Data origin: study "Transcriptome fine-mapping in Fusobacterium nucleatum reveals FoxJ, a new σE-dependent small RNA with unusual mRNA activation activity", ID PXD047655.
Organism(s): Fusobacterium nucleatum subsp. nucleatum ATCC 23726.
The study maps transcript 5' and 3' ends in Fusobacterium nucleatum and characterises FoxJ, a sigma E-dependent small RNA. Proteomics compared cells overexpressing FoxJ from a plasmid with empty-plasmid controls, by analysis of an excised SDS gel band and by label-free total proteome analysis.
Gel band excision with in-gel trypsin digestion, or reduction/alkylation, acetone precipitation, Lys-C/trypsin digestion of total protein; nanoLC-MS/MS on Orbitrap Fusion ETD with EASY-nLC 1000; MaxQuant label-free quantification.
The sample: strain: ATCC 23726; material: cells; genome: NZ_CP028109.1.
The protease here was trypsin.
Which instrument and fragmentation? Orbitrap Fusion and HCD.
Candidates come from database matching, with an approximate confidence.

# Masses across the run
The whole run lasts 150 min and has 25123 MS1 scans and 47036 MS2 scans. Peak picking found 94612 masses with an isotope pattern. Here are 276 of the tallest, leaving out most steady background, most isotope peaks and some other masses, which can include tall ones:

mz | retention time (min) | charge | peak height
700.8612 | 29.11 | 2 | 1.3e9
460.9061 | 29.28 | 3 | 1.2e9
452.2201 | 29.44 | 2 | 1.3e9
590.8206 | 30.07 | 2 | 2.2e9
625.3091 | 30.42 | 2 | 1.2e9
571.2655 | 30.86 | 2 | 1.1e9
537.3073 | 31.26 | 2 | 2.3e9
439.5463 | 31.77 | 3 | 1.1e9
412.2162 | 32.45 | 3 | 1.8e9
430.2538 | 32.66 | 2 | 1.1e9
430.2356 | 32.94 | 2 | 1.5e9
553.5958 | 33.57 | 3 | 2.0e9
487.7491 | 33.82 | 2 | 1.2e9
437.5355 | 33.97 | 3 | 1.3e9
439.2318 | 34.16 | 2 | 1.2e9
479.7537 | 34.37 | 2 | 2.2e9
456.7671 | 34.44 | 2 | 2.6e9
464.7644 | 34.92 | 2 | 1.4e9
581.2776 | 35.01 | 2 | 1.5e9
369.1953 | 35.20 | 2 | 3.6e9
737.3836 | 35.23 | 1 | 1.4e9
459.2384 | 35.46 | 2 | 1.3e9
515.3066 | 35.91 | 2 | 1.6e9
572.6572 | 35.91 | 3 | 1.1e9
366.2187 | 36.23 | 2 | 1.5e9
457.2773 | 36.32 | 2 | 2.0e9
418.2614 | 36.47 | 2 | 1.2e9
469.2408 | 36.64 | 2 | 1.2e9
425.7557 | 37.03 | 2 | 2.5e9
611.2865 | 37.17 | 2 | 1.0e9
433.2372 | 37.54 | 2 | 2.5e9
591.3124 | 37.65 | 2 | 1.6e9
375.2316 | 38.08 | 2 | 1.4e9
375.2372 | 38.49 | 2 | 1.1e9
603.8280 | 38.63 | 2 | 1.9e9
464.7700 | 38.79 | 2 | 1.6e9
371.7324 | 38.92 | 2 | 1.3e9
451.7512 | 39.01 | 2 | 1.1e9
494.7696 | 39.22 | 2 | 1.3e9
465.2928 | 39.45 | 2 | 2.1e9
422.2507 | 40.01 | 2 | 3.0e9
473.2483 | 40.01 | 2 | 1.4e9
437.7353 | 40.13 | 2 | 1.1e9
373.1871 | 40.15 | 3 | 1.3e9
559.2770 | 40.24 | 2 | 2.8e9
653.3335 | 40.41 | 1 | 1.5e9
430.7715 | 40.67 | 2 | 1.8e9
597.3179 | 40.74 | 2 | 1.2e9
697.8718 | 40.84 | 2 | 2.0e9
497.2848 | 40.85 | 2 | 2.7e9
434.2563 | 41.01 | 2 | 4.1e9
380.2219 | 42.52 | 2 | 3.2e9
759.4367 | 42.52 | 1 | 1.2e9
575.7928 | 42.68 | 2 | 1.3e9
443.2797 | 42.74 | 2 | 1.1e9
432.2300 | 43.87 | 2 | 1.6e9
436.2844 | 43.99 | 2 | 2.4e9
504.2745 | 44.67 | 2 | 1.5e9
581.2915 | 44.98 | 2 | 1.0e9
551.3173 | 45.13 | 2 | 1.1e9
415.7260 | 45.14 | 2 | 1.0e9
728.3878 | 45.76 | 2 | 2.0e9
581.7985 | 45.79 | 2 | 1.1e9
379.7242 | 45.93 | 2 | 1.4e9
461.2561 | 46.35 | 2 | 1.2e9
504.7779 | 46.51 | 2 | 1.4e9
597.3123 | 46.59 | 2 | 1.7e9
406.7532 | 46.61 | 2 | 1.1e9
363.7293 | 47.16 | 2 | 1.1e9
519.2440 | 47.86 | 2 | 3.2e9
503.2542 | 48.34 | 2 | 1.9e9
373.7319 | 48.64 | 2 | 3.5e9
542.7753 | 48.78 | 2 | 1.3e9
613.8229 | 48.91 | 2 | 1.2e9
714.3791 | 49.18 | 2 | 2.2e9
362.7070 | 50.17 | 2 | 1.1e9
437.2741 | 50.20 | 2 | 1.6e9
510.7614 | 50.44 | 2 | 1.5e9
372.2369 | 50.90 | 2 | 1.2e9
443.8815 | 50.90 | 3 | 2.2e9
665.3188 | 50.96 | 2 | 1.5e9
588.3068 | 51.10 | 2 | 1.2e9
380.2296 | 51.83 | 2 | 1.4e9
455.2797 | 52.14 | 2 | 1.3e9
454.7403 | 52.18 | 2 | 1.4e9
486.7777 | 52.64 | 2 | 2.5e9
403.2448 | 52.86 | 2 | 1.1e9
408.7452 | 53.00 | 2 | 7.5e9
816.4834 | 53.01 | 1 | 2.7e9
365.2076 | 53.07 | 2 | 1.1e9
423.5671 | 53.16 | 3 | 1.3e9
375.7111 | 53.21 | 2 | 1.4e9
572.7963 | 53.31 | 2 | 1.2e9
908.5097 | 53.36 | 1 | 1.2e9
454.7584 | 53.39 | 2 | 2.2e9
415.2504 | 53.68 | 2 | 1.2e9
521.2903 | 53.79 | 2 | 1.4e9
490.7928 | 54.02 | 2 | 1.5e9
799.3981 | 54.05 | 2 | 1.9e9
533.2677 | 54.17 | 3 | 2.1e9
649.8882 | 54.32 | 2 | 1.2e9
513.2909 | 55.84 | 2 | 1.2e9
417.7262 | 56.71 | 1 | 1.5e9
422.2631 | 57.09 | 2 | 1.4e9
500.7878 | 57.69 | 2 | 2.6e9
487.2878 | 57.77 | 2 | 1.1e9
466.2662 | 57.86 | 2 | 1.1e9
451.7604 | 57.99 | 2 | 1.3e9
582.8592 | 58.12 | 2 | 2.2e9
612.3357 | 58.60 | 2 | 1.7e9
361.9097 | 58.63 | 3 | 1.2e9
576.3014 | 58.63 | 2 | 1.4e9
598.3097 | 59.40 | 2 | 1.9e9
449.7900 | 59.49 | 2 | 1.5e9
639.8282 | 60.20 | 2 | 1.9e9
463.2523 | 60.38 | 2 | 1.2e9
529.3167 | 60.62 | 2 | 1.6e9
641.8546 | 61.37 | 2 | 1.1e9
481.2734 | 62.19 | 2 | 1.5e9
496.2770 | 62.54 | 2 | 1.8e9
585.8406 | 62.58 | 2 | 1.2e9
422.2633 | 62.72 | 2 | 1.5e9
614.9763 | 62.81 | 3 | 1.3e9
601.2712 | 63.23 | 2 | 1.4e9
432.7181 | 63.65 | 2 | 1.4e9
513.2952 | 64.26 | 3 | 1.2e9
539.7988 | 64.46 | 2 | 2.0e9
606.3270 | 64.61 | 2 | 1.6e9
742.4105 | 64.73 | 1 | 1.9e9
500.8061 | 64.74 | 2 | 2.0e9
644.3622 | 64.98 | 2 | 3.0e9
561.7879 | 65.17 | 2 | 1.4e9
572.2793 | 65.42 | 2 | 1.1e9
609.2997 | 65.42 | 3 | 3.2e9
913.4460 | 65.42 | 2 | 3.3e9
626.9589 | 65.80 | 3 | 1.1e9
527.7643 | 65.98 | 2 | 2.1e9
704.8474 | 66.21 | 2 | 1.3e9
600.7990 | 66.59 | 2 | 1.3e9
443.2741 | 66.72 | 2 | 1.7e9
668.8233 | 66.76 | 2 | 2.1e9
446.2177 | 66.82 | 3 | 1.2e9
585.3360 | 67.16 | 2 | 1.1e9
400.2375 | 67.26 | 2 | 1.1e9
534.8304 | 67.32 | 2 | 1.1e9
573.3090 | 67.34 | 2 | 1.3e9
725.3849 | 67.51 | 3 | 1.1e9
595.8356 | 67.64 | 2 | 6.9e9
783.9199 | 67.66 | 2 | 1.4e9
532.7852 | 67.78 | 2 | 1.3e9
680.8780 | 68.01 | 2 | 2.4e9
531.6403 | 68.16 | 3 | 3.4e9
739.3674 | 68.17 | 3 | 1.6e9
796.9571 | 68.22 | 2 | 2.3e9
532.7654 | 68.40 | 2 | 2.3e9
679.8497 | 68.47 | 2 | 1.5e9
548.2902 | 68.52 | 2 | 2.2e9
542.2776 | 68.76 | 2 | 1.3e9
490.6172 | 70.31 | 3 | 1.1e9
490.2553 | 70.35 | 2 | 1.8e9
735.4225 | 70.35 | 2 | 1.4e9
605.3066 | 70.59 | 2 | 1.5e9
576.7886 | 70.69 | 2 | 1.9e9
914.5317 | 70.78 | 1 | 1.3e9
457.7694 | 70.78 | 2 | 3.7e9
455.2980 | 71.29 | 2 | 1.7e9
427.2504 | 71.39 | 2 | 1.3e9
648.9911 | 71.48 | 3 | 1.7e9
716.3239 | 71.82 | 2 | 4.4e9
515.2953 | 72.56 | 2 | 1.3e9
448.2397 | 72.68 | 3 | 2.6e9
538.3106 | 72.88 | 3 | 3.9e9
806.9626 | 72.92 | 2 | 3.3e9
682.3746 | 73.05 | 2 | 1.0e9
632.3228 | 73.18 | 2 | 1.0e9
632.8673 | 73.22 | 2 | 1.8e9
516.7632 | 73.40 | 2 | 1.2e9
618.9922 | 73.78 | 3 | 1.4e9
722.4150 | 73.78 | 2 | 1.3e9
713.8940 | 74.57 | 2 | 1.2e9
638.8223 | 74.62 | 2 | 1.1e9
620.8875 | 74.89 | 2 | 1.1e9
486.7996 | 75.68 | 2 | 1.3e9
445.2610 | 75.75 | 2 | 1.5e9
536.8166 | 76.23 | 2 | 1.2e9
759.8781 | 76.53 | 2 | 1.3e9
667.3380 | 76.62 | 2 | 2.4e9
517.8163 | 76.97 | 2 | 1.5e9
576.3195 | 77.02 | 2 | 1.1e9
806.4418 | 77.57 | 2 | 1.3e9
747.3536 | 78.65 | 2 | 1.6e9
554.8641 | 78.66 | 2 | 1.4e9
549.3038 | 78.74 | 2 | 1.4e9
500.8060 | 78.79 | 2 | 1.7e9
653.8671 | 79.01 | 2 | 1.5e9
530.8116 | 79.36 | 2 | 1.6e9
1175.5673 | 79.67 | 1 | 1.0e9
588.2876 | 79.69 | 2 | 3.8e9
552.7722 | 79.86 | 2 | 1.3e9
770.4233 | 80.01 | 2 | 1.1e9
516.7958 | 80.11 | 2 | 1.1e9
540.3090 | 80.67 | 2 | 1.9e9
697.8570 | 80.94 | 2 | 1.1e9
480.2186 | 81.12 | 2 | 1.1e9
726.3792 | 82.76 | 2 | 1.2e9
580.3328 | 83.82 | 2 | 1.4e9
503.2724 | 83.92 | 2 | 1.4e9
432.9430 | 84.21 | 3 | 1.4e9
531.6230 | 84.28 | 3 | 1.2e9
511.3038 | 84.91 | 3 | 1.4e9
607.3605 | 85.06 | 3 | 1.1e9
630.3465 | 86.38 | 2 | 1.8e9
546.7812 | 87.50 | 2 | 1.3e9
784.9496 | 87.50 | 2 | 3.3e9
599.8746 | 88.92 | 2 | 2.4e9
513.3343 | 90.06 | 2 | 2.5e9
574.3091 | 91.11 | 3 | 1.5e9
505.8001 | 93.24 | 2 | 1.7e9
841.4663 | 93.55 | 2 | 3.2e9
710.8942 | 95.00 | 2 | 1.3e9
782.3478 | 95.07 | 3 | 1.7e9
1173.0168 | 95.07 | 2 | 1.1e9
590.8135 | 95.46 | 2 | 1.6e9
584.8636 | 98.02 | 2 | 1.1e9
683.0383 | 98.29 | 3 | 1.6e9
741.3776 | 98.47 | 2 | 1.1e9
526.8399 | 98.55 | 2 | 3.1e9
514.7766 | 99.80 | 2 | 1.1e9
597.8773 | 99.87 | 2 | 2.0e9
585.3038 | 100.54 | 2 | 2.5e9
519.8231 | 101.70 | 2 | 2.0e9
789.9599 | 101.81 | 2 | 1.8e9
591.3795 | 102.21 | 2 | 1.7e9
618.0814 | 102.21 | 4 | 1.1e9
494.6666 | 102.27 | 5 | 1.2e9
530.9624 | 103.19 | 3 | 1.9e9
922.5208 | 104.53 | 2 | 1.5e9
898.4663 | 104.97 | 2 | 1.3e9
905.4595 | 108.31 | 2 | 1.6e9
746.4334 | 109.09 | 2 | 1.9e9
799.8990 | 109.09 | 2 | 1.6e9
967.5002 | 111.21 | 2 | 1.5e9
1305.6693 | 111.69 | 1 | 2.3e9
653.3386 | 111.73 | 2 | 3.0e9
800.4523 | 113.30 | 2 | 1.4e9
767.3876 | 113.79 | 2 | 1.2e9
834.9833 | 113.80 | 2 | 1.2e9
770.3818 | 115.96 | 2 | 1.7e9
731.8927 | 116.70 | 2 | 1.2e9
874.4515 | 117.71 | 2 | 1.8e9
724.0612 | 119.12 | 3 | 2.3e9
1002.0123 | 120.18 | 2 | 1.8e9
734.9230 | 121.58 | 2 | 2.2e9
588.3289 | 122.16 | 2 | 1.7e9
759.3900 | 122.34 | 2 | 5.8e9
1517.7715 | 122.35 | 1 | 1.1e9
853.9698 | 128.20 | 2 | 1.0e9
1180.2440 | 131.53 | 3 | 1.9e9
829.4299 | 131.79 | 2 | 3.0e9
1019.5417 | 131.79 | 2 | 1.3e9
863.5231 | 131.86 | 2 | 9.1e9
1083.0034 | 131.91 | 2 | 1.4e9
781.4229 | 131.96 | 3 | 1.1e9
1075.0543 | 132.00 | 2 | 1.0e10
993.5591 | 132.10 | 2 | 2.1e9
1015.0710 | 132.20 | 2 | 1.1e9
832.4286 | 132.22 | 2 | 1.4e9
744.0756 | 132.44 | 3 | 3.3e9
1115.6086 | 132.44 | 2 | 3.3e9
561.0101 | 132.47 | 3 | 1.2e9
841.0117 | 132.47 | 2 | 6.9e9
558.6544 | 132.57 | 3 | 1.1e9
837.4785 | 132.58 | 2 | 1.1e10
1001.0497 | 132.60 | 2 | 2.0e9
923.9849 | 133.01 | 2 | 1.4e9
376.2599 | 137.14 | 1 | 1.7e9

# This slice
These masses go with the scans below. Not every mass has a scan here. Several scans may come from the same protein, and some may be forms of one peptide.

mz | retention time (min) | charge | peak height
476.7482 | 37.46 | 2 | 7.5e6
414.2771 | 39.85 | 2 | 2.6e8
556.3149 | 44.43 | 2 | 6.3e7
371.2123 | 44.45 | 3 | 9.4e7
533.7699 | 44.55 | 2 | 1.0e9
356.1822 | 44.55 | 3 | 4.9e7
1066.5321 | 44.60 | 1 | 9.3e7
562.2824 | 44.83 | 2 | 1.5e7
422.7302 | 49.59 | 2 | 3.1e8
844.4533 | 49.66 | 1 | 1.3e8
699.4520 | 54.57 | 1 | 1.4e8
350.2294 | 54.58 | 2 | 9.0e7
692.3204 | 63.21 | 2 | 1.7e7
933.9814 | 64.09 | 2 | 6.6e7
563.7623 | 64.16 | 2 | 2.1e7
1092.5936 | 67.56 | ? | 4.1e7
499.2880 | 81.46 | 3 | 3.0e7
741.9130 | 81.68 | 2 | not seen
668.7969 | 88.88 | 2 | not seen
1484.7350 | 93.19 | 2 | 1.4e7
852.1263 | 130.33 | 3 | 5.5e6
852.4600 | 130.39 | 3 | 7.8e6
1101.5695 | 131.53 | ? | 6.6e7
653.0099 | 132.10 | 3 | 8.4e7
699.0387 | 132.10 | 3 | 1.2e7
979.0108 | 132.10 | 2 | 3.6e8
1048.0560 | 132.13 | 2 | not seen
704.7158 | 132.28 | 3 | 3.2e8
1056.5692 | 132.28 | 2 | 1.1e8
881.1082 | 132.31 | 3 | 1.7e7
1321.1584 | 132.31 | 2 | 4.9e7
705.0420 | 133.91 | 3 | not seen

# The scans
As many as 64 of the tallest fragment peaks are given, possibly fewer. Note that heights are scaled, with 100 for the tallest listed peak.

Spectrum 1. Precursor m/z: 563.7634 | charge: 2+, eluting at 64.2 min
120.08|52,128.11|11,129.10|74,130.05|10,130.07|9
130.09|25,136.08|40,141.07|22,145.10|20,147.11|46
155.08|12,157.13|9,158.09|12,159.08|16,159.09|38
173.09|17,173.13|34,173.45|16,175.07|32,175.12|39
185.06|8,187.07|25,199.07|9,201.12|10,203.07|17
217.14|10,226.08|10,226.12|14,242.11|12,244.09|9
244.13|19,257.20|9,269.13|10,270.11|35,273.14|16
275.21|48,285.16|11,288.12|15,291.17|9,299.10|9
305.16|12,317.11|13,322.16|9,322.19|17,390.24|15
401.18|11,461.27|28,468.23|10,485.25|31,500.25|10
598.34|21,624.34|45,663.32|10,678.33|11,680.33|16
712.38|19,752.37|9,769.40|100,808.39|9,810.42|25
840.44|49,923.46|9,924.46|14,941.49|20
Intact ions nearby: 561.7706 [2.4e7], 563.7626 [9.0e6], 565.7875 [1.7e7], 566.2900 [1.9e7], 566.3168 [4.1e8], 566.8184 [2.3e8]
Peptide: DSNWYADKK (99%)
Source protein: Small ribosomal subunit protein uS3 (rpsC, Q8RIG1)
What each peak is: y1 147.11; y2 275.21; y3 390.24; y4 461.27; y5 624.34; y6 810.42; y7 924.46; b2 203.07; b3 317.11; y1-H2O 129.10; y1-NH3 130.09; y2-H2O 257.20; b2-H2O 185.06; b3-H2O 299.10; a2 175.07; immonium Y 136.08; immonium W 159.09

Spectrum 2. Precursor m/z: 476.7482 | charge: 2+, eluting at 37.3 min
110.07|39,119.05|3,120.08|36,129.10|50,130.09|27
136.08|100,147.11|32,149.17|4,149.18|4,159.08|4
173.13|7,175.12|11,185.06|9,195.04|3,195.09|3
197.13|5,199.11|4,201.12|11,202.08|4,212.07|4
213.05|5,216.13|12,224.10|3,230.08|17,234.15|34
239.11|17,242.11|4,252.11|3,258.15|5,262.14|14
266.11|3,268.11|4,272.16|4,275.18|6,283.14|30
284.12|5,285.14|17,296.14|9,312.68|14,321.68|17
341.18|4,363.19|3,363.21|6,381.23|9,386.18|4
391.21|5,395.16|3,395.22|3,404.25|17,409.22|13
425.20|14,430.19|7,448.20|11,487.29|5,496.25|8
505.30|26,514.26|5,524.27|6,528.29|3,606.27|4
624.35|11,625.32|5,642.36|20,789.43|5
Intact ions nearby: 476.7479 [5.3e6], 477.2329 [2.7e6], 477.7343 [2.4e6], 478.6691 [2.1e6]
Peptide: YFHTGISK (99%)
Source protein: Small ribosomal subunit protein uS3 (rpsC, Q8RIG1)
What each peak is: y1 147.11; y2 234.15; y4 404.25; y5 505.30; y6 642.36; y6(2+) 321.68; y7 789.43; y7(2+) 395.22; b3 448.20; b5 606.27; y1-H2O 129.10; y1-NH3 130.09; y2-H2O 216.13; y5-H2O 487.29; y6-H2O 624.35; y6-H2O(2+) 312.68; b3-H2O 430.19; a2 283.14; int TG 159.08; int IS-CO 173.13; int IS 201.12; int HT 239.11; int GIS 258.15; int TGI 272.16; int FH 285.14; int HTG 296.14; int FHT 386.18; int HTGI 409.22; immonium H 110.07; immonium F 120.08; immonium Y 136.08

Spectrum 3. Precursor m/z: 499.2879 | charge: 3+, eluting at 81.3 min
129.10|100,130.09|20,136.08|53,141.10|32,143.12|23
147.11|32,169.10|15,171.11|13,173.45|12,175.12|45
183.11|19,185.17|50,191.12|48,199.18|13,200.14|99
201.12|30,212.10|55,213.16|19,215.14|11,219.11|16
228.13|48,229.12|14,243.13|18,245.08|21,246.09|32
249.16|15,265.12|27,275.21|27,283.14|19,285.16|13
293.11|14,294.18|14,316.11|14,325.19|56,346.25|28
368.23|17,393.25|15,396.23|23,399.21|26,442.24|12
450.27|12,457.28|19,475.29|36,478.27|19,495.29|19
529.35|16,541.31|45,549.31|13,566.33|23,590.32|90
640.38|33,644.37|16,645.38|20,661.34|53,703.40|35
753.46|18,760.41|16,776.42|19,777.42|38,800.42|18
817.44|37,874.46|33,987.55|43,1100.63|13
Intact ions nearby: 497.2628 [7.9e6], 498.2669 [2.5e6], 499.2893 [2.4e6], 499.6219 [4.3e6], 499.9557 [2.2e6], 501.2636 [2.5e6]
Peptide: APNLLGLNIDEAKK (99%)
Source protein: PASTA domain protein (HMPREF0397_0327, D5RAU2)
What each peak is: y1 147.11; y2 275.21; y3 346.25; y4 475.29; y5 590.32; y6 703.40; y7 817.44; y9 987.55; y10 1100.63; b2 169.10; b3 283.14; b4 396.23; b6 566.33; y1-H2O 129.10; y1-NH3 130.09; y4-H2O 457.28; y7-NH3 800.42; b6-NH3 549.31; a2 141.10; a4 368.23; int GLN 285.16; int DEA 316.11; int PNL 325.19; int PNLLG 495.29

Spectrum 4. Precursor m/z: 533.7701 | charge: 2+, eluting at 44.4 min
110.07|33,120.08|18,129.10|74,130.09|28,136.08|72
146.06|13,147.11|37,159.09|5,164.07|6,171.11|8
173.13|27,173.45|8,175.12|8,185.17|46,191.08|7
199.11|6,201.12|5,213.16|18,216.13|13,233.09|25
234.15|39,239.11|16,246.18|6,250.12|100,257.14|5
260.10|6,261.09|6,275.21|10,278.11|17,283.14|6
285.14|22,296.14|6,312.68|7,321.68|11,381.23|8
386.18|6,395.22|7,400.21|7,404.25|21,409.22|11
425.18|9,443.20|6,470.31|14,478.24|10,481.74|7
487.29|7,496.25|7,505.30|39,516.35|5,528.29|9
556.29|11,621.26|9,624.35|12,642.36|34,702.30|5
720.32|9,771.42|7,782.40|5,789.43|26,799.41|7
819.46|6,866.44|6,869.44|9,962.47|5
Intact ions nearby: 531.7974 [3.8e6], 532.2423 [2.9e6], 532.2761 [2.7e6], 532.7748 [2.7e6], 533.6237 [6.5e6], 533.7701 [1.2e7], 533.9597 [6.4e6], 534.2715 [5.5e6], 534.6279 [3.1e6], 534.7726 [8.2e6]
Compared with scan 2, the neutral mass is about 114.04 Da heavier. The peaks in common include that scan's y1, y2, y4, y5, y6, y6(2+), y7 and y7(2+).
Peptide: NYFHTGISK (99%)
Source protein: Small ribosomal subunit protein uS3 (rpsC, Q8RIG1)
What each peak is: y1 147.11; y2 234.15; y4 404.25; y5 505.30; y6 642.36; y6(2+) 321.68; y7 789.43; y7(2+) 395.22; b2 278.11; b3 425.18; y1-H2O 129.10; y1-NH3 130.09; y2-H2O 216.13; y5-H2O 487.29; y6-H2O 624.35; y6-H2O(2+) 312.68; y7-H2O 771.42; b2-H2O 260.10; b2-NH3 261.09; b6-H2O 702.30; a2 250.12; int GI 171.11; int IS-CO 173.13; int IS 201.12; int HT 239.11; int FH-CO 257.14; int FH 285.14; int HTG 296.14; int FHT 386.18; int HTGI 409.22; int FHTG 443.20; immonium H 110.07; immonium F 120.08; immonium Y 136.08

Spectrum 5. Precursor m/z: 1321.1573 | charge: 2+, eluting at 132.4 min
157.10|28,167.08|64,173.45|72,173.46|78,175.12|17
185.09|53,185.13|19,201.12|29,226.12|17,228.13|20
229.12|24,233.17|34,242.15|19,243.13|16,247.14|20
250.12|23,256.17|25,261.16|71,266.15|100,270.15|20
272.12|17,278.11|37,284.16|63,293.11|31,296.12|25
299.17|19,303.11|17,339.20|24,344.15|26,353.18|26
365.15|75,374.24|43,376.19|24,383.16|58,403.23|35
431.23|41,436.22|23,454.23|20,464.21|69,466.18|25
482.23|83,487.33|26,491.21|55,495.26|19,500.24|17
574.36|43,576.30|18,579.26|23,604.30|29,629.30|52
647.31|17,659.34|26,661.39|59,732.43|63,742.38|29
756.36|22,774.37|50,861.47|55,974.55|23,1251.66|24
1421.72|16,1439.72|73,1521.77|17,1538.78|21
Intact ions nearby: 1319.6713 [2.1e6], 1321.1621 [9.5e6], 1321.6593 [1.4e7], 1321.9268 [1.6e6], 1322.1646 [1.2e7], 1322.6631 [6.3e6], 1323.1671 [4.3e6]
Peptide: ESPSVFLDDLVGMNYIEASSLLNK (99%)
Source protein: PASTA domain protein (HMPREF0397_0327, D5RAU2)
What each peak is: y2 261.16; y3 374.24; y4 487.33; y5 574.36; y6 661.39; y7 732.43; y8 861.47; y9 974.55; y11 1251.66; y13 1439.72; y14 1538.78; b6 647.31; y13-H2O 1421.72; y14-NH3 1521.77; b3-H2O 296.12; b4-H2O 383.16; b5-H2O 482.23; b6-H2O 629.30; b7-H2O 742.38; int PSV-H2O 266.15; int SPS 272.12; int PSV 284.16; int GMN 303.11; int LDD 344.15; int FLD 376.19; int PSVF 431.23; int GMNY 466.18; int FLDD 491.21; int PSVFLD 659.34

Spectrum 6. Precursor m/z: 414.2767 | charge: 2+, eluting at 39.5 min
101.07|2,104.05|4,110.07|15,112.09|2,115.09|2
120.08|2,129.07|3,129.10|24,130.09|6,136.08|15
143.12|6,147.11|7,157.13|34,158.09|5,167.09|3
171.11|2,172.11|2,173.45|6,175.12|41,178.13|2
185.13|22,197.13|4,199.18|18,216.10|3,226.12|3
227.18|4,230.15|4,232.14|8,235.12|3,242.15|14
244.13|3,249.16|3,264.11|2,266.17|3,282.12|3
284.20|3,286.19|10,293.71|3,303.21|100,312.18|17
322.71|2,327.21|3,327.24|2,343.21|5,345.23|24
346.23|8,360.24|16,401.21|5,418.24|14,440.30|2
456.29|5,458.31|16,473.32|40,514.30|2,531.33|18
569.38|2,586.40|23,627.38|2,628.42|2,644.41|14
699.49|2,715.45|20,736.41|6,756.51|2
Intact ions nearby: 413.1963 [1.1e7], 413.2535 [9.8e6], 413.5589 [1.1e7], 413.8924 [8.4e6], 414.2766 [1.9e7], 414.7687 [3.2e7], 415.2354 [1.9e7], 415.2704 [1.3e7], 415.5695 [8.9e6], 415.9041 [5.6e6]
Peptide: AGLIIGRK (99%)
Source protein: Small ribosomal subunit protein uS3 (rpsC, Q8RIG1)
What each peak is: y1 147.11; y2 303.21; y3 360.24; y4 473.32; y5 586.40; y5(2+) 293.71; y6 699.49; y7 756.51; b2 129.07; b3 242.15; y1-H2O 129.10; y1-NH3 130.09; y2-NH3 286.19; y3-NH3 343.21; y4-NH3 456.29; y5-NH3 569.38; a2 101.07; int GLI 284.20; int IGR 327.21; int IIGR 440.30; immonium R-NH3 112.09
Further peaks fit a co-eluting peptide: IAIIDKR, 2+, precursor 414.77. Ions: y1 175.12; b2 185.13; y3 418.24; y4 531.33; y5 644.41; y6 715.45

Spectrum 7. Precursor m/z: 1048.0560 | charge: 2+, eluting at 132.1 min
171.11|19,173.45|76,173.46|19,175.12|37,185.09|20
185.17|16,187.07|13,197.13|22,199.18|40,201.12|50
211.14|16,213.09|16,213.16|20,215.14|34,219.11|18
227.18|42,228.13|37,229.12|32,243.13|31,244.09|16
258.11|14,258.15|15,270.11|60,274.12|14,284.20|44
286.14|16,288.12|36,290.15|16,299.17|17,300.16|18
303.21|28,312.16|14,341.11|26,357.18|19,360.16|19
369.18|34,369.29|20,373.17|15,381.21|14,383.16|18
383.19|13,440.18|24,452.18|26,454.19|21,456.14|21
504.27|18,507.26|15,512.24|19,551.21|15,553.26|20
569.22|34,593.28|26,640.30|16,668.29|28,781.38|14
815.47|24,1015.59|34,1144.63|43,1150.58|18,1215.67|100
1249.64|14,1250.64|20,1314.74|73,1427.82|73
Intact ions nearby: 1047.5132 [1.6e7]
Peptide: DLN[-17.0265]GDAVLVAESIAAQIEKR (70%) or none of these (30%)
Source protein: Small ribosomal subunit protein uS3 (rpsC, Q8RIG1), if the peptide is right
What each peak is: y1 175.12; y2 303.21; y7 815.47; y9 1015.59; y10 1144.63; y11 1215.67; y12 1314.74; y13 1427.82; b2 229.12; b4 383.16; b6 569.22; b7 668.29; b8 781.38; b6-H2O 551.21; a2 201.12; a7 640.30; int GDA 244.09; int AES-H2O 270.11; int AVL 284.20; int DAV 286.14; int AES 288.12; int VAE 300.16; int N[-17.0265]GDA 341.11

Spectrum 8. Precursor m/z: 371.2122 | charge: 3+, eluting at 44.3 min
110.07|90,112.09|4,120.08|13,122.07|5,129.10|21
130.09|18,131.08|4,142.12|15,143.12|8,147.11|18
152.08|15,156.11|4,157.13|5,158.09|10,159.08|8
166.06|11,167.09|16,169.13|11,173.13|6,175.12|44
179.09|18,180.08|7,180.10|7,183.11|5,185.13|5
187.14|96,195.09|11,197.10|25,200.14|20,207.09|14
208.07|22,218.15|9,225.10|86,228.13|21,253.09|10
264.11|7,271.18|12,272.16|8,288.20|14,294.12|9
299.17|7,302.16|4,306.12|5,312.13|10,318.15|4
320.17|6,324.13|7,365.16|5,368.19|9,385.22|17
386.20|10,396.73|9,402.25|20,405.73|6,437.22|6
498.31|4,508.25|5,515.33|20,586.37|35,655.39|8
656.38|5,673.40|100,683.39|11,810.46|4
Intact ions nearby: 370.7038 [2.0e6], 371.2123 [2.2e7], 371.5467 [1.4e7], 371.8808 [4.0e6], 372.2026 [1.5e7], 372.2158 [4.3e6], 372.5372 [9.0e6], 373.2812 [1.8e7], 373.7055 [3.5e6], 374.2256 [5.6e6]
Peptide: TISHSALNIR (99%)
Source protein: PASTA domain protein (HMPREF0397_0327, D5RAU2)
What each peak is: y1 175.12; y2 288.20; y3 402.25; y4 515.33; y5 586.37; y6 673.40; y7 810.46; y7(2+) 405.73; y1-NH3 158.09; y2-NH3 271.18; y3-NH3 385.22; y4-NH3 498.31; y6-H2O 655.39; y6-NH3 656.38; y7-H2O(2+) 396.73; b5-H2O 508.25; a2 187.14; int SA-CO 131.08; int AL-CO 157.13; int SA 159.08; int AL 185.13; int SH-CO 197.10; int LN-CO 200.14; int SH-H2O 207.09; int SH 225.10; int LN 228.13; int SAL 272.16; int SHS-H2O 294.12; int ALN 299.17; int SHS 312.13; int SALN 386.20; immonium H 110.07; immonium R-NH3 112.09

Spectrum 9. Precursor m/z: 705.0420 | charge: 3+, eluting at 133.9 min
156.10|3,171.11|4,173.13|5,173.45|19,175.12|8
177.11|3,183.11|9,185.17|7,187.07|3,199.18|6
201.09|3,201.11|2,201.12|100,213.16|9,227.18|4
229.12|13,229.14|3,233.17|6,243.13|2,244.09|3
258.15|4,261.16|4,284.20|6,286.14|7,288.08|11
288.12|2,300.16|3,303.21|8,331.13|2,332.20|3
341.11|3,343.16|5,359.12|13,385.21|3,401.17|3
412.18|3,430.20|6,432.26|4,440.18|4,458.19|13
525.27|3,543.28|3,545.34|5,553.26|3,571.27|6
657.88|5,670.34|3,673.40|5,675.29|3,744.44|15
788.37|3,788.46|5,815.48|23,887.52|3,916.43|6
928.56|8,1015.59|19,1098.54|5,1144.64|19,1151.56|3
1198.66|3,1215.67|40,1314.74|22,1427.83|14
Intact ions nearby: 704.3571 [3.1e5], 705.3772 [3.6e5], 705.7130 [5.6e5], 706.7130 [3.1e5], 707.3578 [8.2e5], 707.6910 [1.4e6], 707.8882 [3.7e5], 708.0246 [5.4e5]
Peptide: DLN[+0.9840]GDAVLVAESIAAQIEKR (70%) or none of these (30%)
Source protein: Small ribosomal subunit protein uS3 (rpsC, Q8RIG1), if the peptide is right
What each peak is: y1 175.12; y2 303.21; y3 432.26; y4 545.34; y5 673.40; y6 744.44; y7 815.48; y8 928.56; y9 1015.59; y10 1144.64; y11 1215.67; y12 1314.74; y12(2+) 657.88; y13 1427.83; b2 229.12; b4 401.17; b11 1098.54; y11-NH3 1198.66; a2 201.12; int AV 171.11; int VL-CO 185.17; int DA 187.07; int AE 201.09; int VL 213.16; int IE 243.13; int GDA 244.09; int EK 258.15; int AVL 284.20; int LN[+0.9840]G 286.14; int N[+0.9840]GD 288.08; int AES 288.12; int VAE 300.16; int GDAV 343.16; int N[+0.9840]GDA 359.12

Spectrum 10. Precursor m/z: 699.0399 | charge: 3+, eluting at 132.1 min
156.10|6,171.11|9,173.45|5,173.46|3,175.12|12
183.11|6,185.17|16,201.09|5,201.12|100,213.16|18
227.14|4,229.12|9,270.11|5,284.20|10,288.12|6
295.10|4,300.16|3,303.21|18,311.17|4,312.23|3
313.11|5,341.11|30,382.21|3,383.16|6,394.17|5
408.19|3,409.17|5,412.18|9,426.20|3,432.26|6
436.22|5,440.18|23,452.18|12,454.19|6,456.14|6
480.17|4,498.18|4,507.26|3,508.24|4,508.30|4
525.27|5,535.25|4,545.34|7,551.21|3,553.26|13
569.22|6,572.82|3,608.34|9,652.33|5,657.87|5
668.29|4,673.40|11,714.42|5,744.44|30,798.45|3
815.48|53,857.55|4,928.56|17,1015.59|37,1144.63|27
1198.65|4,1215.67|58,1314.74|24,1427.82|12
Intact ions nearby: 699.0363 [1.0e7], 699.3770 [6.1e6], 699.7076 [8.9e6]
Peptide: DLN[-17.0265]GDAVLVAESIAAQIEKR (70%) or none of these (30%)
Source protein: Small ribosomal subunit protein uS3 (rpsC, Q8RIG1), if the peptide is right
What each peak is: y1 175.12; y2 303.21; y3 432.26; y4 545.34; y5 673.40; y6 744.44; y7 815.48; y8 928.56; y9 1015.59; y9(2+) 508.30; y10 1144.63; y10(2+) 572.82; y11 1215.67; y11(2+) 608.34; y12 1314.74; y12(2+) 657.87; y13 1427.82; y13(2+) 714.42; b2 229.12; b4 383.16; b5 498.18; b6 569.22; b7 668.29; y7-NH3 798.45; y11-NH3 1198.65; b5-H2O 480.17; b6-H2O 551.21; a2 201.12; int AV 171.11; int VL-CO 185.17; int AE 201.09; int VL 213.16; int AES-H2O 270.11; int AVL 284.20; int AES 288.12; int VAE 300.16; int VLV 312.23; int N[-17.0265]GDA 341.11

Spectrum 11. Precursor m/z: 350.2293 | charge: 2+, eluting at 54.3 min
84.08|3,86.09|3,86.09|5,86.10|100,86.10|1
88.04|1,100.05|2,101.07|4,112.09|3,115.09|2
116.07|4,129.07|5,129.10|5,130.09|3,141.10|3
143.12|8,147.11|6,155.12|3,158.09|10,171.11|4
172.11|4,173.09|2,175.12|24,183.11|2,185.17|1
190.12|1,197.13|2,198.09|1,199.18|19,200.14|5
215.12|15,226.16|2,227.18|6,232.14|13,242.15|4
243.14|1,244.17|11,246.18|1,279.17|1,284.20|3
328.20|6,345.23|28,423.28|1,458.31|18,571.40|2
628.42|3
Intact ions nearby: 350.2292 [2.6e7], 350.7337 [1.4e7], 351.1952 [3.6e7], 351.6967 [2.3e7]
Against scan 6, the neutral mass is about 128.09 Da lighter. Recurring here: scan 6's b2 and b3. Moved by the same mass: that scan's y2 to 175.12 (y1 here), y3 to 232.14 (y2 here), y4 to 345.23 (y3 here), y5 to 458.31 (y4 here), y6 to 571.40 (y5 here).
Peptide: AGLIIGR (99%)
Source protein: Small ribosomal subunit protein uS3 (rpsC, Q8RIG1)
What each peak is: y1 175.12; y2 232.14; y3 345.23; y4 458.31; y5 571.40; y6 628.42; b2 129.07; b3 242.15; y1-NH3 158.09; y2-NH3 215.12; y3-NH3 328.20; a2 101.07; int GL-CO 143.12; int GL 171.11; int LI-CO 199.18; int LI 227.18; int GLI 284.20; immonium L/I 86.10; immonium R-NH3 112.09

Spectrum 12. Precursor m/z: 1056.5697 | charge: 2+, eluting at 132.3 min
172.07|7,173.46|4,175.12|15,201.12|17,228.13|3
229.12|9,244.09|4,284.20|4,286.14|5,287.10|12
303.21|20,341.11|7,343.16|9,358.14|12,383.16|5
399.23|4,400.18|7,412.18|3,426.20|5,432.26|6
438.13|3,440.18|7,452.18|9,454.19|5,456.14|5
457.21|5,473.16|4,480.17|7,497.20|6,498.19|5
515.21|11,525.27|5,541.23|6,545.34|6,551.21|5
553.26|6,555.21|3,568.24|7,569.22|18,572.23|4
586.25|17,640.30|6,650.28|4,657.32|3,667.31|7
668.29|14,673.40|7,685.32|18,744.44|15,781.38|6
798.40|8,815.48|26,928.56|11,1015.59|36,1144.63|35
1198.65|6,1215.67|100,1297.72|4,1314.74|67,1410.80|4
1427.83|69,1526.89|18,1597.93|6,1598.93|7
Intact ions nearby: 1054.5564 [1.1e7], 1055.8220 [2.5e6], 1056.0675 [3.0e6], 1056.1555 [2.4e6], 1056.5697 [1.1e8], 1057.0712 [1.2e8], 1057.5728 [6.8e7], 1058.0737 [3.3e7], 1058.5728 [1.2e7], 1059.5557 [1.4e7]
Peptide: DLNGDAVLVAESIAAQIEKR (99%)
Source protein: Small ribosomal subunit protein uS3 (rpsC, Q8RIG1)
What each peak is: y1 175.12; y2 303.21; y3 432.26; y4 545.34; y5 673.40; y6 744.44; y7 815.48; y8 928.56; y9 1015.59; y10 1144.63; y11 1215.67; y12 1314.74; y13 1427.83; y14 1526.89; y15 1597.93; b2 229.12; b3 343.16; b4 400.18; b5 515.21; b6 586.25; b7 685.32; b8 798.40; y11-NH3 1198.65; y12-NH3 1297.72; y13-NH3 1410.80; b4-NH3 383.16; b5-H2O 497.20; b5-NH3 498.19; b6-H2O 568.24; b6-NH3 569.22; b7-H2O 667.31; b7-NH3 668.29; b8-NH3 781.38; a2 201.12; a7 657.32; int NG 172.07; int LN 228.13; int GDA 244.09; int AVL 284.20; int DAV 286.14; int NGD 287.10; int NGDA 358.14; int DAVL 399.23; y15 13C 1598.93

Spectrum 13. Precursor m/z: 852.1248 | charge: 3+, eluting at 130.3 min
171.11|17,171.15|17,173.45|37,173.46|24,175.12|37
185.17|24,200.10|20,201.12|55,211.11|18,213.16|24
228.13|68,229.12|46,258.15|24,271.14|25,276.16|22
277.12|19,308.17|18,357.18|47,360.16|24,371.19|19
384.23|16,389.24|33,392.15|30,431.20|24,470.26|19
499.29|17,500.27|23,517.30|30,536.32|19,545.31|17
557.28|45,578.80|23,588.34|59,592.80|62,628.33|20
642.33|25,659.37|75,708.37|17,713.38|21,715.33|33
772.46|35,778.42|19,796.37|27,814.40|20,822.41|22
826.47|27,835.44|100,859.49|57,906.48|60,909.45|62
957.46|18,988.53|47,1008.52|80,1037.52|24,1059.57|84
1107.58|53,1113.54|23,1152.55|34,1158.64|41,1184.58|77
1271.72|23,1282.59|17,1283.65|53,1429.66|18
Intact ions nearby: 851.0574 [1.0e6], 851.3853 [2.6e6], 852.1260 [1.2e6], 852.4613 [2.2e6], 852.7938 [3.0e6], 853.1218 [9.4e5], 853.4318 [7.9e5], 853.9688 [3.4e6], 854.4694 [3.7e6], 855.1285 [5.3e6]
Peptide: VQEIKDLN[+0.9840]GDAVLVAESIAAQIEK (95%)
Source protein: Small ribosomal subunit protein uS3 (rpsC, Q8RIG1)
What each peak is: y2 276.16; y3 389.24; y4 517.30; y5 588.34; y6 659.37; y7 772.46; y8 859.49; y9 988.53; y10 1059.57; y11 1158.64; y12 1271.72; b2 228.13; b3 357.18; b4 470.26; b6 713.38; b7 826.47; b10 1113.54; b10(2+) 557.28; b11 1184.58; b11(2+) 592.80; b12 1283.65; b12(2+) 642.33; y2-H2O 258.15; y4-H2O 499.29; y4-NH3 500.27; b2-NH3 211.11; int AV 171.11; int VL-CO 185.17; int AQ 200.10; int SI 201.12; int VL 213.16; int DL 229.12; int AAQ 271.14; int QEI 371.19; int IAAQ 384.23

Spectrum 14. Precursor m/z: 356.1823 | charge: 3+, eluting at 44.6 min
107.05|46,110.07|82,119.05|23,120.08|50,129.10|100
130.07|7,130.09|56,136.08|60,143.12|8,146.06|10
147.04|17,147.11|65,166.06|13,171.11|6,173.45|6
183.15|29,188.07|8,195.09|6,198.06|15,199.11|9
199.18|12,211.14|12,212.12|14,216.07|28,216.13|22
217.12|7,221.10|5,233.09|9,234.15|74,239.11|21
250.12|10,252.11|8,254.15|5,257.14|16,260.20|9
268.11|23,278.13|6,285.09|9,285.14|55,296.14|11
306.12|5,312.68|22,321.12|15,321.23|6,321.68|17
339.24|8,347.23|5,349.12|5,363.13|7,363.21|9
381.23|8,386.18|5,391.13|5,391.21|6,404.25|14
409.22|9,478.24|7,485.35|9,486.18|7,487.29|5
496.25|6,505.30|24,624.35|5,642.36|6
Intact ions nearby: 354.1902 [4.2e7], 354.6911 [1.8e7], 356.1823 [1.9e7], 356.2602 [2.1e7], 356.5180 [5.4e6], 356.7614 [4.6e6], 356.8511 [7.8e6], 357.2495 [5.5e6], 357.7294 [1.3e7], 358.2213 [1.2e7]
The same neutral mass as scan 4, in a different charge state and at about the same time. Shared peaks include that scan's y1, y2, y4, y5, y6 and y6(2+).
Peptide: NYFHTGISK (99%)
Source protein: Small ribosomal subunit protein uS3 (rpsC, Q8RIG1)
What each peak is: y1 147.11; y2 234.15; y3 347.23; y4 404.25; y5 505.30; y6 642.36; y6(2+) 321.68; y1-H2O 129.10; y1-NH3 130.09; y2-H2O 216.13; y2-NH3 217.12; y5-H2O 487.29; y6-H2O 624.35; y6-H2O(2+) 312.68; a2 250.12; int GI-CO 143.12; int GI 171.11; int HT-H2O 221.10; int HT 239.11; int FH-CO 257.14; int HTG-H2O 278.13; int FH 285.14; int HTG 296.14; int FHT 386.18; int HTGI 409.22; immonium H 110.07; immonium F 120.08; immonium Y 136.08

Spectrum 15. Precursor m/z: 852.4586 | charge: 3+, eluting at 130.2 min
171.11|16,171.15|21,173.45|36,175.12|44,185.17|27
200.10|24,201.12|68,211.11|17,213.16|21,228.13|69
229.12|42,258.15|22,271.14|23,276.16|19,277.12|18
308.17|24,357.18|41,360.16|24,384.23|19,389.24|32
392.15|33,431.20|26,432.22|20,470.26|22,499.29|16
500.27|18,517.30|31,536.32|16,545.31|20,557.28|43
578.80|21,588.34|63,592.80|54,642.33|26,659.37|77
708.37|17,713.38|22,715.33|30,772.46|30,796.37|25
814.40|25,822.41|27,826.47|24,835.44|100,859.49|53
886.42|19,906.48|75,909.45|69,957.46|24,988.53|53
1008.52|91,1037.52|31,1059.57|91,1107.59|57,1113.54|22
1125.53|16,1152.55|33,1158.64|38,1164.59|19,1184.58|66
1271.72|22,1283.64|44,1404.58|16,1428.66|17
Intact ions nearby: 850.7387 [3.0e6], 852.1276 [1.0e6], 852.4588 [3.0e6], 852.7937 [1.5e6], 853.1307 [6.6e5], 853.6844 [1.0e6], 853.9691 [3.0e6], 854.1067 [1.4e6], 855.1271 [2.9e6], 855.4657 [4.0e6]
Peptide: VQEIKDLN[+0.9840]GDAVLVAESIAAQIEK via the M+1 peak (90%)
Source protein: Small ribosomal subunit protein uS3 (rpsC, Q8RIG1)
What each peak is: y2 276.16; y3 389.24; y4 517.30; y5 588.34; y6 659.37; y7 772.46; y8 859.49; y9 988.53; y10 1059.57; y11 1158.64; y12 1271.72; b2 228.13; b3 357.18; b4 470.26; b6 713.38; b7 826.47; b10 1113.54; b10(2+) 557.28; b11 1184.58; b11(2+) 592.80; b12 1283.64; b12(2+) 642.33; y2-H2O 258.15; y4-H2O 499.29; y4-NH3 500.27; b2-NH3 211.11; int AV 171.11; int VL-CO 185.17; int AQ 200.10; int SI 201.12; int VL 213.16; int DL 229.12; int AAQ 271.14; int IAAQ 384.23

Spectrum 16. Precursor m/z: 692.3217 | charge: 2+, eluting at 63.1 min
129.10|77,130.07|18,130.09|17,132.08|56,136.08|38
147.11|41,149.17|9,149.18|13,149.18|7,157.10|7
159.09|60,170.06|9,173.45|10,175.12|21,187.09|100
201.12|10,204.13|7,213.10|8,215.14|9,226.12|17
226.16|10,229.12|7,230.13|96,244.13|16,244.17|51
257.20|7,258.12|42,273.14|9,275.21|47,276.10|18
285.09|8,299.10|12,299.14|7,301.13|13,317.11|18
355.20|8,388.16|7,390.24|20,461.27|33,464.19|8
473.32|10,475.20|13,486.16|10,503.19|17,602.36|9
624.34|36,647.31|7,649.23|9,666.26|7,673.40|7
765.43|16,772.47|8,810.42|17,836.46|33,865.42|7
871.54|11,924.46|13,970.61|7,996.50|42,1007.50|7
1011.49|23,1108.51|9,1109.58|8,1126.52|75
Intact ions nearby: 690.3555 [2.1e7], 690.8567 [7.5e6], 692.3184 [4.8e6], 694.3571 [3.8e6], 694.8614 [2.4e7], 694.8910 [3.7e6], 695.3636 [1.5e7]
Against scan 1, this peptide measures about 257.12 Da heavier. The peaks in common include scan 1's y1, y2, y3, y4, y5, y6 and y7.
Peptide: AWDSNWYADKK (99%)
Source protein: Small ribosomal subunit protein uS3 (rpsC, Q8RIG1)
What each peak is: y1 147.11; y2 275.21; y3 390.24; y4 461.27; y5 624.34; y6 810.42; y7 924.46; y8 1011.49; y9 1126.52; b2 258.12; y1-H2O 129.10; y1-NH3 130.09; y2-H2O 257.20; y9-H2O 1108.51; a2 230.13; int DK 244.13; int NW-CO 273.14; int DSN-H2O 299.10; int NW 301.13; int DSN 317.11; int SNW 388.16; int NWY 464.19; int WDSN 503.19; immonium Y 136.08; immonium W 159.09

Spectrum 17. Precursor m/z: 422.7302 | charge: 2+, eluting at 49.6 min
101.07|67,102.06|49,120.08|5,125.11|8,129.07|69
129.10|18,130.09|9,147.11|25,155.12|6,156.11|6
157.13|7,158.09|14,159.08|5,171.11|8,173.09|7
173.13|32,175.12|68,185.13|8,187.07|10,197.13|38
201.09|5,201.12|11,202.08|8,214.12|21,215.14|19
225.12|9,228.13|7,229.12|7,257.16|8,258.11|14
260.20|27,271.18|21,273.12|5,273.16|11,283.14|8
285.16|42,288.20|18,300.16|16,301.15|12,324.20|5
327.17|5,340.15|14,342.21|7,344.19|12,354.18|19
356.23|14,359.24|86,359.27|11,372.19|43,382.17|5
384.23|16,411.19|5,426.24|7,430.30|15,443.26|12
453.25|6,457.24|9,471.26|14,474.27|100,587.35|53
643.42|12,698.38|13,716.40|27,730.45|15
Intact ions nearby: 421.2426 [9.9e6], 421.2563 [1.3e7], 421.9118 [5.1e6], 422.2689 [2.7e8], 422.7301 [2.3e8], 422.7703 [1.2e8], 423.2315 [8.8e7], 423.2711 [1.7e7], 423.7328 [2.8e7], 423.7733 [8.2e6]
Peptide: GAEIDALR (99%)
Source protein: Small ribosomal subunit protein uS3 (rpsC, Q8RIG1)
What each peak is: y1 175.12; y2 288.20; y3 359.24; y4 474.27; y5 587.35; y6 716.40; b2 129.07; b3 258.11; y1-NH3 158.09; y2-NH3 271.18; y3-NH3 342.21; y4-NH3 457.24; y6-H2O 698.38; a2 101.07; int AL-CO 157.13; int DA-CO 159.08; int AE-CO 173.09; int AL 185.13; int DA 187.07; int AE 201.09; int ID 229.12; int IDA 300.16; immonium E 102.06
Further peaks fit a co-eluting peptide: LSGGVAVIK, 2+, precursor 422.27. Ions: y1 147.11; b2 201.12; y2 260.20; y3 359.27; y4 430.30; y7 643.42; y8 730.45

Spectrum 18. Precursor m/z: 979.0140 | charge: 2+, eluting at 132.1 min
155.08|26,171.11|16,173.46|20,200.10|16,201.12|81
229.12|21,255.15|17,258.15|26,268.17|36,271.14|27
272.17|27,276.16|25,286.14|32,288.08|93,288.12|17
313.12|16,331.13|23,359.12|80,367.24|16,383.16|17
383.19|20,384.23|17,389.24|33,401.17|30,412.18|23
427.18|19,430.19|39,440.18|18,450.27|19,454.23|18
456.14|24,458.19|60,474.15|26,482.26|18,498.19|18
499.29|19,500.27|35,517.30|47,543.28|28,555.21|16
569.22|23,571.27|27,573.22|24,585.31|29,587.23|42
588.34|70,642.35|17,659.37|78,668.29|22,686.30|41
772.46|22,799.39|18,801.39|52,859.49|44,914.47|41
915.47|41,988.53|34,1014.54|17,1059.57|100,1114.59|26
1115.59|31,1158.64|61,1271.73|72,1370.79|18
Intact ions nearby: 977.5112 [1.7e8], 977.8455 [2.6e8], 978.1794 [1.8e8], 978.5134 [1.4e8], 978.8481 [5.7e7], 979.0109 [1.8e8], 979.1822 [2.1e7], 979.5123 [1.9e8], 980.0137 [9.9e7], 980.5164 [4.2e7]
Relative to scan 13, this peptide measures about 597.34 Da lighter. Shared peaks include scan 13's y5, y6, y7, y8, y9, y10, y11 and y12. Moved by the same mass: that scan's b11 to 587.23 (b6 here), b12 to 686.30 (b7 here).
Peptide: DLN[+0.9840]GDAVLVAESIAAQIEK (98%)
Source protein: Small ribosomal subunit protein uS3 (rpsC, Q8RIG1)
What each peak is: y2 276.16; y3 389.24; y4 517.30; y5 588.34; y6 659.37; y7 772.46; y8 859.49; y9 988.53; y10 1059.57; y11 1158.64; y12 1271.73; y13 1370.79; b2 229.12; b4 401.17; b6 587.23; b7 686.30; b8 799.39; y2-H2O 258.15; y4-H2O 499.29; y4-NH3 500.27; y6-NH3 642.35; b4-H2O 383.16; b5-H2O 498.19; b6-H2O 569.22; b7-H2O 668.29; a2 201.12; int AV 171.11; int AQ 200.10; int AAQ 271.14; int LN[+0.9840]G 286.14; int N[+0.9840]GD 288.08; int AES 288.12; int N[+0.9840]GDA 359.12; int IAAQ 384.23

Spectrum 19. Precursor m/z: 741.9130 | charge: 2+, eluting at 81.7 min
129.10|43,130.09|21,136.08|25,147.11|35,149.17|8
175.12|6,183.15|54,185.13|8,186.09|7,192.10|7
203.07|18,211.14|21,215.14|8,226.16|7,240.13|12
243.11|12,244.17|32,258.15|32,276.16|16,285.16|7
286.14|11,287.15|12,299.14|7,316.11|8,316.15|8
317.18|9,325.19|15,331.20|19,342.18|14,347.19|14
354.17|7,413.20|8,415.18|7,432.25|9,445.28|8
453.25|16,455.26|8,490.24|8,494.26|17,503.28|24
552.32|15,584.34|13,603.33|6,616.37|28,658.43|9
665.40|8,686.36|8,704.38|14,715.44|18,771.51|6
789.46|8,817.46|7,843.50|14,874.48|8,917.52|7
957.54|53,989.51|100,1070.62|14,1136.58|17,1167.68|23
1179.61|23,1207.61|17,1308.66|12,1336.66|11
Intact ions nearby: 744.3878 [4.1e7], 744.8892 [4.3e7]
Peptide: SDLPINQVIATSPK (99%)
Source protein: PASTA domain protein (HMPREF0397_0327, D5RAU2)
What each peak is: y1 147.11; y2 244.17; y3 331.20; y4 432.25; y5 503.28; y6 616.37; y7 715.44; y8 843.50; y9 957.54; y10 1070.62; y11 1167.68; y11(2+) 584.34; b2 203.07; b3 316.15; b4 413.20; y1-H2O 129.10; y1-NH3 130.09; y2-H2O 226.16; int TSP 286.14; int PIN 325.19; int NQV 342.18; int PINQ 453.25; int INQV 455.26; int PINQV 552.32; int PINQVI 665.40

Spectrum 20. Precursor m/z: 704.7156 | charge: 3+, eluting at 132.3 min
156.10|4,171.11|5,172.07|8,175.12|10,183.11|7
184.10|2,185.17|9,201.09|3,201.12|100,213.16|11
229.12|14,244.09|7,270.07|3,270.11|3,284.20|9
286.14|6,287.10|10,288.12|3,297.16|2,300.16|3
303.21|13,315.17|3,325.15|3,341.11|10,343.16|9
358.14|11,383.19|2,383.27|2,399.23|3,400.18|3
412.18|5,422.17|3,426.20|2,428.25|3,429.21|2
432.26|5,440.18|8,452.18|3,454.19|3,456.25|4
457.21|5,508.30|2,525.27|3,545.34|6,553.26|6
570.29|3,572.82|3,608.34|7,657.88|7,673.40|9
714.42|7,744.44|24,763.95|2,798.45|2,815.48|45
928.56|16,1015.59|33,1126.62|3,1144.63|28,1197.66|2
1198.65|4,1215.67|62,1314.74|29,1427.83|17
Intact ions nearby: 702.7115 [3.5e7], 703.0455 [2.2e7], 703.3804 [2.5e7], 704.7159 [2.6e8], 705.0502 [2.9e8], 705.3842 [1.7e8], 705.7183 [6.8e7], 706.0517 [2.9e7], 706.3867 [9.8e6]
The same neutral mass as scan 12, in a different charge state and at about the same time. The peaks in common include scan 12's y6, y7, y8, y9, y10, y11, y12 and y13.
Peptide: DLNGDAVLVAESIAAQIEKR (99%)
Source protein: Small ribosomal subunit protein uS3 (rpsC, Q8RIG1)
What each peak is: y1 175.12; y2 303.21; y3 432.26; y4 545.34; y5 673.40; y6 744.44; y7 815.48; y8 928.56; y9 1015.59; y9(2+) 508.30; y10 1144.63; y10(2+) 572.82; y11 1215.67; y11(2+) 608.34; y12 1314.74; y12(2+) 657.88; y13 1427.83; y13(2+) 714.42; y14(2+) 763.95; b2 229.12; b3 343.16; b4 400.18; y7-NH3 798.45; y10-H2O 1126.62; y11-H2O 1197.66; y11-NH3 1198.65; b3-H2O 325.15; a2 201.12; a3 315.17; int AV 171.11; int NG 172.07; int VL-CO 185.17; int AE 201.09; int VL 213.16; int GDA 244.09; int AES-H2O 270.11; int AVL 284.20; int DAV 286.14; int NGD 287.10; int AES 288.12; int VAE 300.16; int NGDA 358.14; int AVLV 383.27; int DAVL 399.23

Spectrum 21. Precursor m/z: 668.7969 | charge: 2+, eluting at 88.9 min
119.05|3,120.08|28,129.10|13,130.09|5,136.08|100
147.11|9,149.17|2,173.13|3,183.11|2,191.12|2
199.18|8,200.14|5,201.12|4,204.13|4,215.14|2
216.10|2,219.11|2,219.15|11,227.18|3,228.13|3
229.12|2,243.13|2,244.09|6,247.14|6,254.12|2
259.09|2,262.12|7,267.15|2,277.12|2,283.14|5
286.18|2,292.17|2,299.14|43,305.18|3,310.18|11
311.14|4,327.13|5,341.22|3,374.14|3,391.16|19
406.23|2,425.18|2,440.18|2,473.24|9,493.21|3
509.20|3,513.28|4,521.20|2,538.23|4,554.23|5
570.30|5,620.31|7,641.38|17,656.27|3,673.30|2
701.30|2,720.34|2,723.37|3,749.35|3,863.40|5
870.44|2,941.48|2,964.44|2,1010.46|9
Peptide: YYFNEFYYK (99%)
Source protein: PASTA domain protein (HMPREF0397_0327, D5RAU2)
What each peak is: y1 147.11; y2 310.18; y3 473.24; y4 620.31; y5 749.35; y6 863.40; y7 1010.46; b2 327.13; y1-H2O 129.10; y1-NH3 130.09; y2-H2O 292.17; a2 299.14; int NE-CO 216.10; int NE 244.09; int FN 262.12; int EF 277.12; int YF-CO 283.14; int YF 311.14; int FNE 391.16; int YFN 425.18; int EFY 440.18; int FNEF 538.23; int YFNE 554.23; immonium F 120.08; immonium Y 136.08

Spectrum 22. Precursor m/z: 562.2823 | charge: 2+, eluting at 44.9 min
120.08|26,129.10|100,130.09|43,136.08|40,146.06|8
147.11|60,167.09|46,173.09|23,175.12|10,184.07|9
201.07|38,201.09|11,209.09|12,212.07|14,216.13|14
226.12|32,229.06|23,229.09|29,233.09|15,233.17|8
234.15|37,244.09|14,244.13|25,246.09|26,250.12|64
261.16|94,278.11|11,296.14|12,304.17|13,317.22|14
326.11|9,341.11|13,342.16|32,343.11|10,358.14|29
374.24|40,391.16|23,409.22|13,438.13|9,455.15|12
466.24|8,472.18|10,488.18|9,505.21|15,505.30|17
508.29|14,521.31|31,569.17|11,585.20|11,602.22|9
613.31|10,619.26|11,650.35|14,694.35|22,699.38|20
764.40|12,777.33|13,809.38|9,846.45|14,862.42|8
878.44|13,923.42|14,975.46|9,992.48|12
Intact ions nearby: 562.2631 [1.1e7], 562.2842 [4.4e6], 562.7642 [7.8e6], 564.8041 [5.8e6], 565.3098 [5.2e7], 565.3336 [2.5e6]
Compared with scan 4, the neutral mass is about 57.02 Da heavier. The peaks in common include that scan's b2, y1, y2 and y5. Shifted by that mass: scan 4's y6 to 699.38, y7 to 846.45.
Peptide: NYFH[+57.0215]TGISK (90%)
Source protein: Small ribosomal subunit protein uS3 (rpsC, Q8RIG1)
What each peak is: y1 147.11; y2 234.15; y5 505.30; y6 699.38; y7 846.45; b2 278.11; b4 619.26; b6 777.33; y1-H2O 129.10; y1-NH3 130.09; y2-H2O 216.13; y8-NH3 992.48; a2 250.12; int H[+57.0215]TGI 466.24; immonium F 120.08; immonium Y 136.08

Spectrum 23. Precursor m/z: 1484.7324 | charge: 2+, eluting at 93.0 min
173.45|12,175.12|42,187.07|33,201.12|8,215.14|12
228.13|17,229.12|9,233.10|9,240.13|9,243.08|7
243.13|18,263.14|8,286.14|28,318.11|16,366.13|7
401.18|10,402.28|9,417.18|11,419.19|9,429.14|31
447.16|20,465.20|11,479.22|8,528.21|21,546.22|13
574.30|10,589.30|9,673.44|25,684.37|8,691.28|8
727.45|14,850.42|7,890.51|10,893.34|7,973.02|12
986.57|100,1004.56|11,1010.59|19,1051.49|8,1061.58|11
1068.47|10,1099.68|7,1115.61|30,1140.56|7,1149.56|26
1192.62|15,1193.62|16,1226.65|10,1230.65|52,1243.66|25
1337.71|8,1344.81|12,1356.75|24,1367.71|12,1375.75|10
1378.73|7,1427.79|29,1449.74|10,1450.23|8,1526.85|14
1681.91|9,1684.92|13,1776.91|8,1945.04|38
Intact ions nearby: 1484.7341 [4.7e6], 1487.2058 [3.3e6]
Peptide: EMGEVYSDLPYGTVALQEPSEGTIVKR (99%)
Source protein: PASTA domain protein (HMPREF0397_0327, D5RAU2)
What each peak is: y1 175.12; y3 402.28; y6 673.44; y9 986.57; y10 1115.61; y11 1243.66; y12 1356.75; y13 1427.79; y14 1526.85; y16 1684.92; y18 1945.04; y18(2+) 973.02; b3 318.11; b4 447.16; b5 546.22; y11-NH3 1226.65; b2-H2O 243.08; b4-H2O 429.14; b5-H2O 528.21; b6-H2O 691.28; b8-H2O 893.34; a2 233.10; int GE 187.07; int TV 201.12; int TI 215.14; int EV 229.12; int VY 263.14; int GEV 286.14; int YSD 366.13; int MGEV 417.18; int PYGT 419.19; int VYSD 465.20; int EVYS 479.22; int PYGTVA 589.30

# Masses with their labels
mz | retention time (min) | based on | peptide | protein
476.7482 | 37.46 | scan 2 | YFHTGISK | rpsC
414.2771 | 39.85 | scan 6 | AGLIIGRK | rpsC
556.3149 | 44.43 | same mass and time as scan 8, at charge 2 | TISHSALNIR | PASTA domain protein (D5RAU2)
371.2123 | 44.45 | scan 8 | TISHSALNIR | PASTA domain protein (D5RAU2)
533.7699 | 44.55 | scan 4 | NYFHTGISK | rpsC
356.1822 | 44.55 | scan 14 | NYFHTGISK | rpsC
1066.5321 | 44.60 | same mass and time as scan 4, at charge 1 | NYFHTGISK | rpsC
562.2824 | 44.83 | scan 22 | NYFH[+57.0215]TGISK | rpsC
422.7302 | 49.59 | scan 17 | GAEIDALR | rpsC
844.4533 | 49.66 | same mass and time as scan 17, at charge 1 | GAEIDALR | rpsC
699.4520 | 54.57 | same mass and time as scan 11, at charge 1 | AGLIIGR | rpsC
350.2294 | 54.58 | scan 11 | AGLIIGR | rpsC
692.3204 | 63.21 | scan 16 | AWDSNWYADKK | rpsC
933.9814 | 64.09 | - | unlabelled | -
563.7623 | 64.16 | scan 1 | DSNWYADKK | rpsC
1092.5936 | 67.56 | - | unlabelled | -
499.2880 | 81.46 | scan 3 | APNLLGLNIDEAKK | PASTA domain protein (D5RAU2)
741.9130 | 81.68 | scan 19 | SDLPINQVIATSPK | PASTA domain protein (D5RAU2)
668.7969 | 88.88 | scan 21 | YYFNEFYYK | PASTA domain protein (D5RAU2)
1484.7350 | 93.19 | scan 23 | EMGEVYSDLPYGTVALQEPSEGTIVKR | PASTA domain protein (D5RAU2)
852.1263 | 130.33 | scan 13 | VQEIKDLN[+0.9840]GDAVLVAESIAAQIEK | rpsC
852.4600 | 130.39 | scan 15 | VQEIKDLN[+0.9840]GDAVLVAESIAAQIEK via the M+1 peak | rpsC
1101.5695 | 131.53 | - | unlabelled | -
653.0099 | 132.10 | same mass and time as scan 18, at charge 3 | DLN[+0.9840]GDAVLVAESIAAQIEK | rpsC
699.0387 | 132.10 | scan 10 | DLN[-17.0265]GDAVLVAESIAAQIEKR (uncertain) | rpsC, if the peptide is right
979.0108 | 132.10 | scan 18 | DLN[+0.9840]GDAVLVAESIAAQIEK | rpsC
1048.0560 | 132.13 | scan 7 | DLN[-17.0265]GDAVLVAESIAAQIEKR (uncertain) | rpsC, if the peptide is right
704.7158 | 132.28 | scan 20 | DLNGDAVLVAESIAAQIEKR | rpsC
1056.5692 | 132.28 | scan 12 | DLNGDAVLVAESIAAQIEKR | rpsC
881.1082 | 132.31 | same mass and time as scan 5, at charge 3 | ESPSVFLDDLVGMNYIEASSLLNK | PASTA domain protein (D5RAU2)
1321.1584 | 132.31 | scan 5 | ESPSVFLDDLVGMNYIEASSLLNK | PASTA domain protein (D5RAU2)
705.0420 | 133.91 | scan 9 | DLN[+0.9840]GDAVLVAESIAAQIEKR (uncertain) | rpsC, if the peptide is right

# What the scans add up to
- Scans 1, 2, 4, 6, 11, 12, 13, 14, 15, 16, 17, 18, 20 and 22: 10 peptides of Small ribosomal subunit protein uS3 (rpsC, Q8RIG1). These scans cover residues 17-27, 46-54, 74-89 and 104-128 of its 219 residues. Scans 7, 9 and 10 may belong here too.
- Scans 3, 5, 8, 19, 21 and 23: 6 peptides of PASTA domain protein (HMPREF0397_0327, D5RAU2). These scans cover residues 61-120, 131-154 and 167-180 of its 200 residues.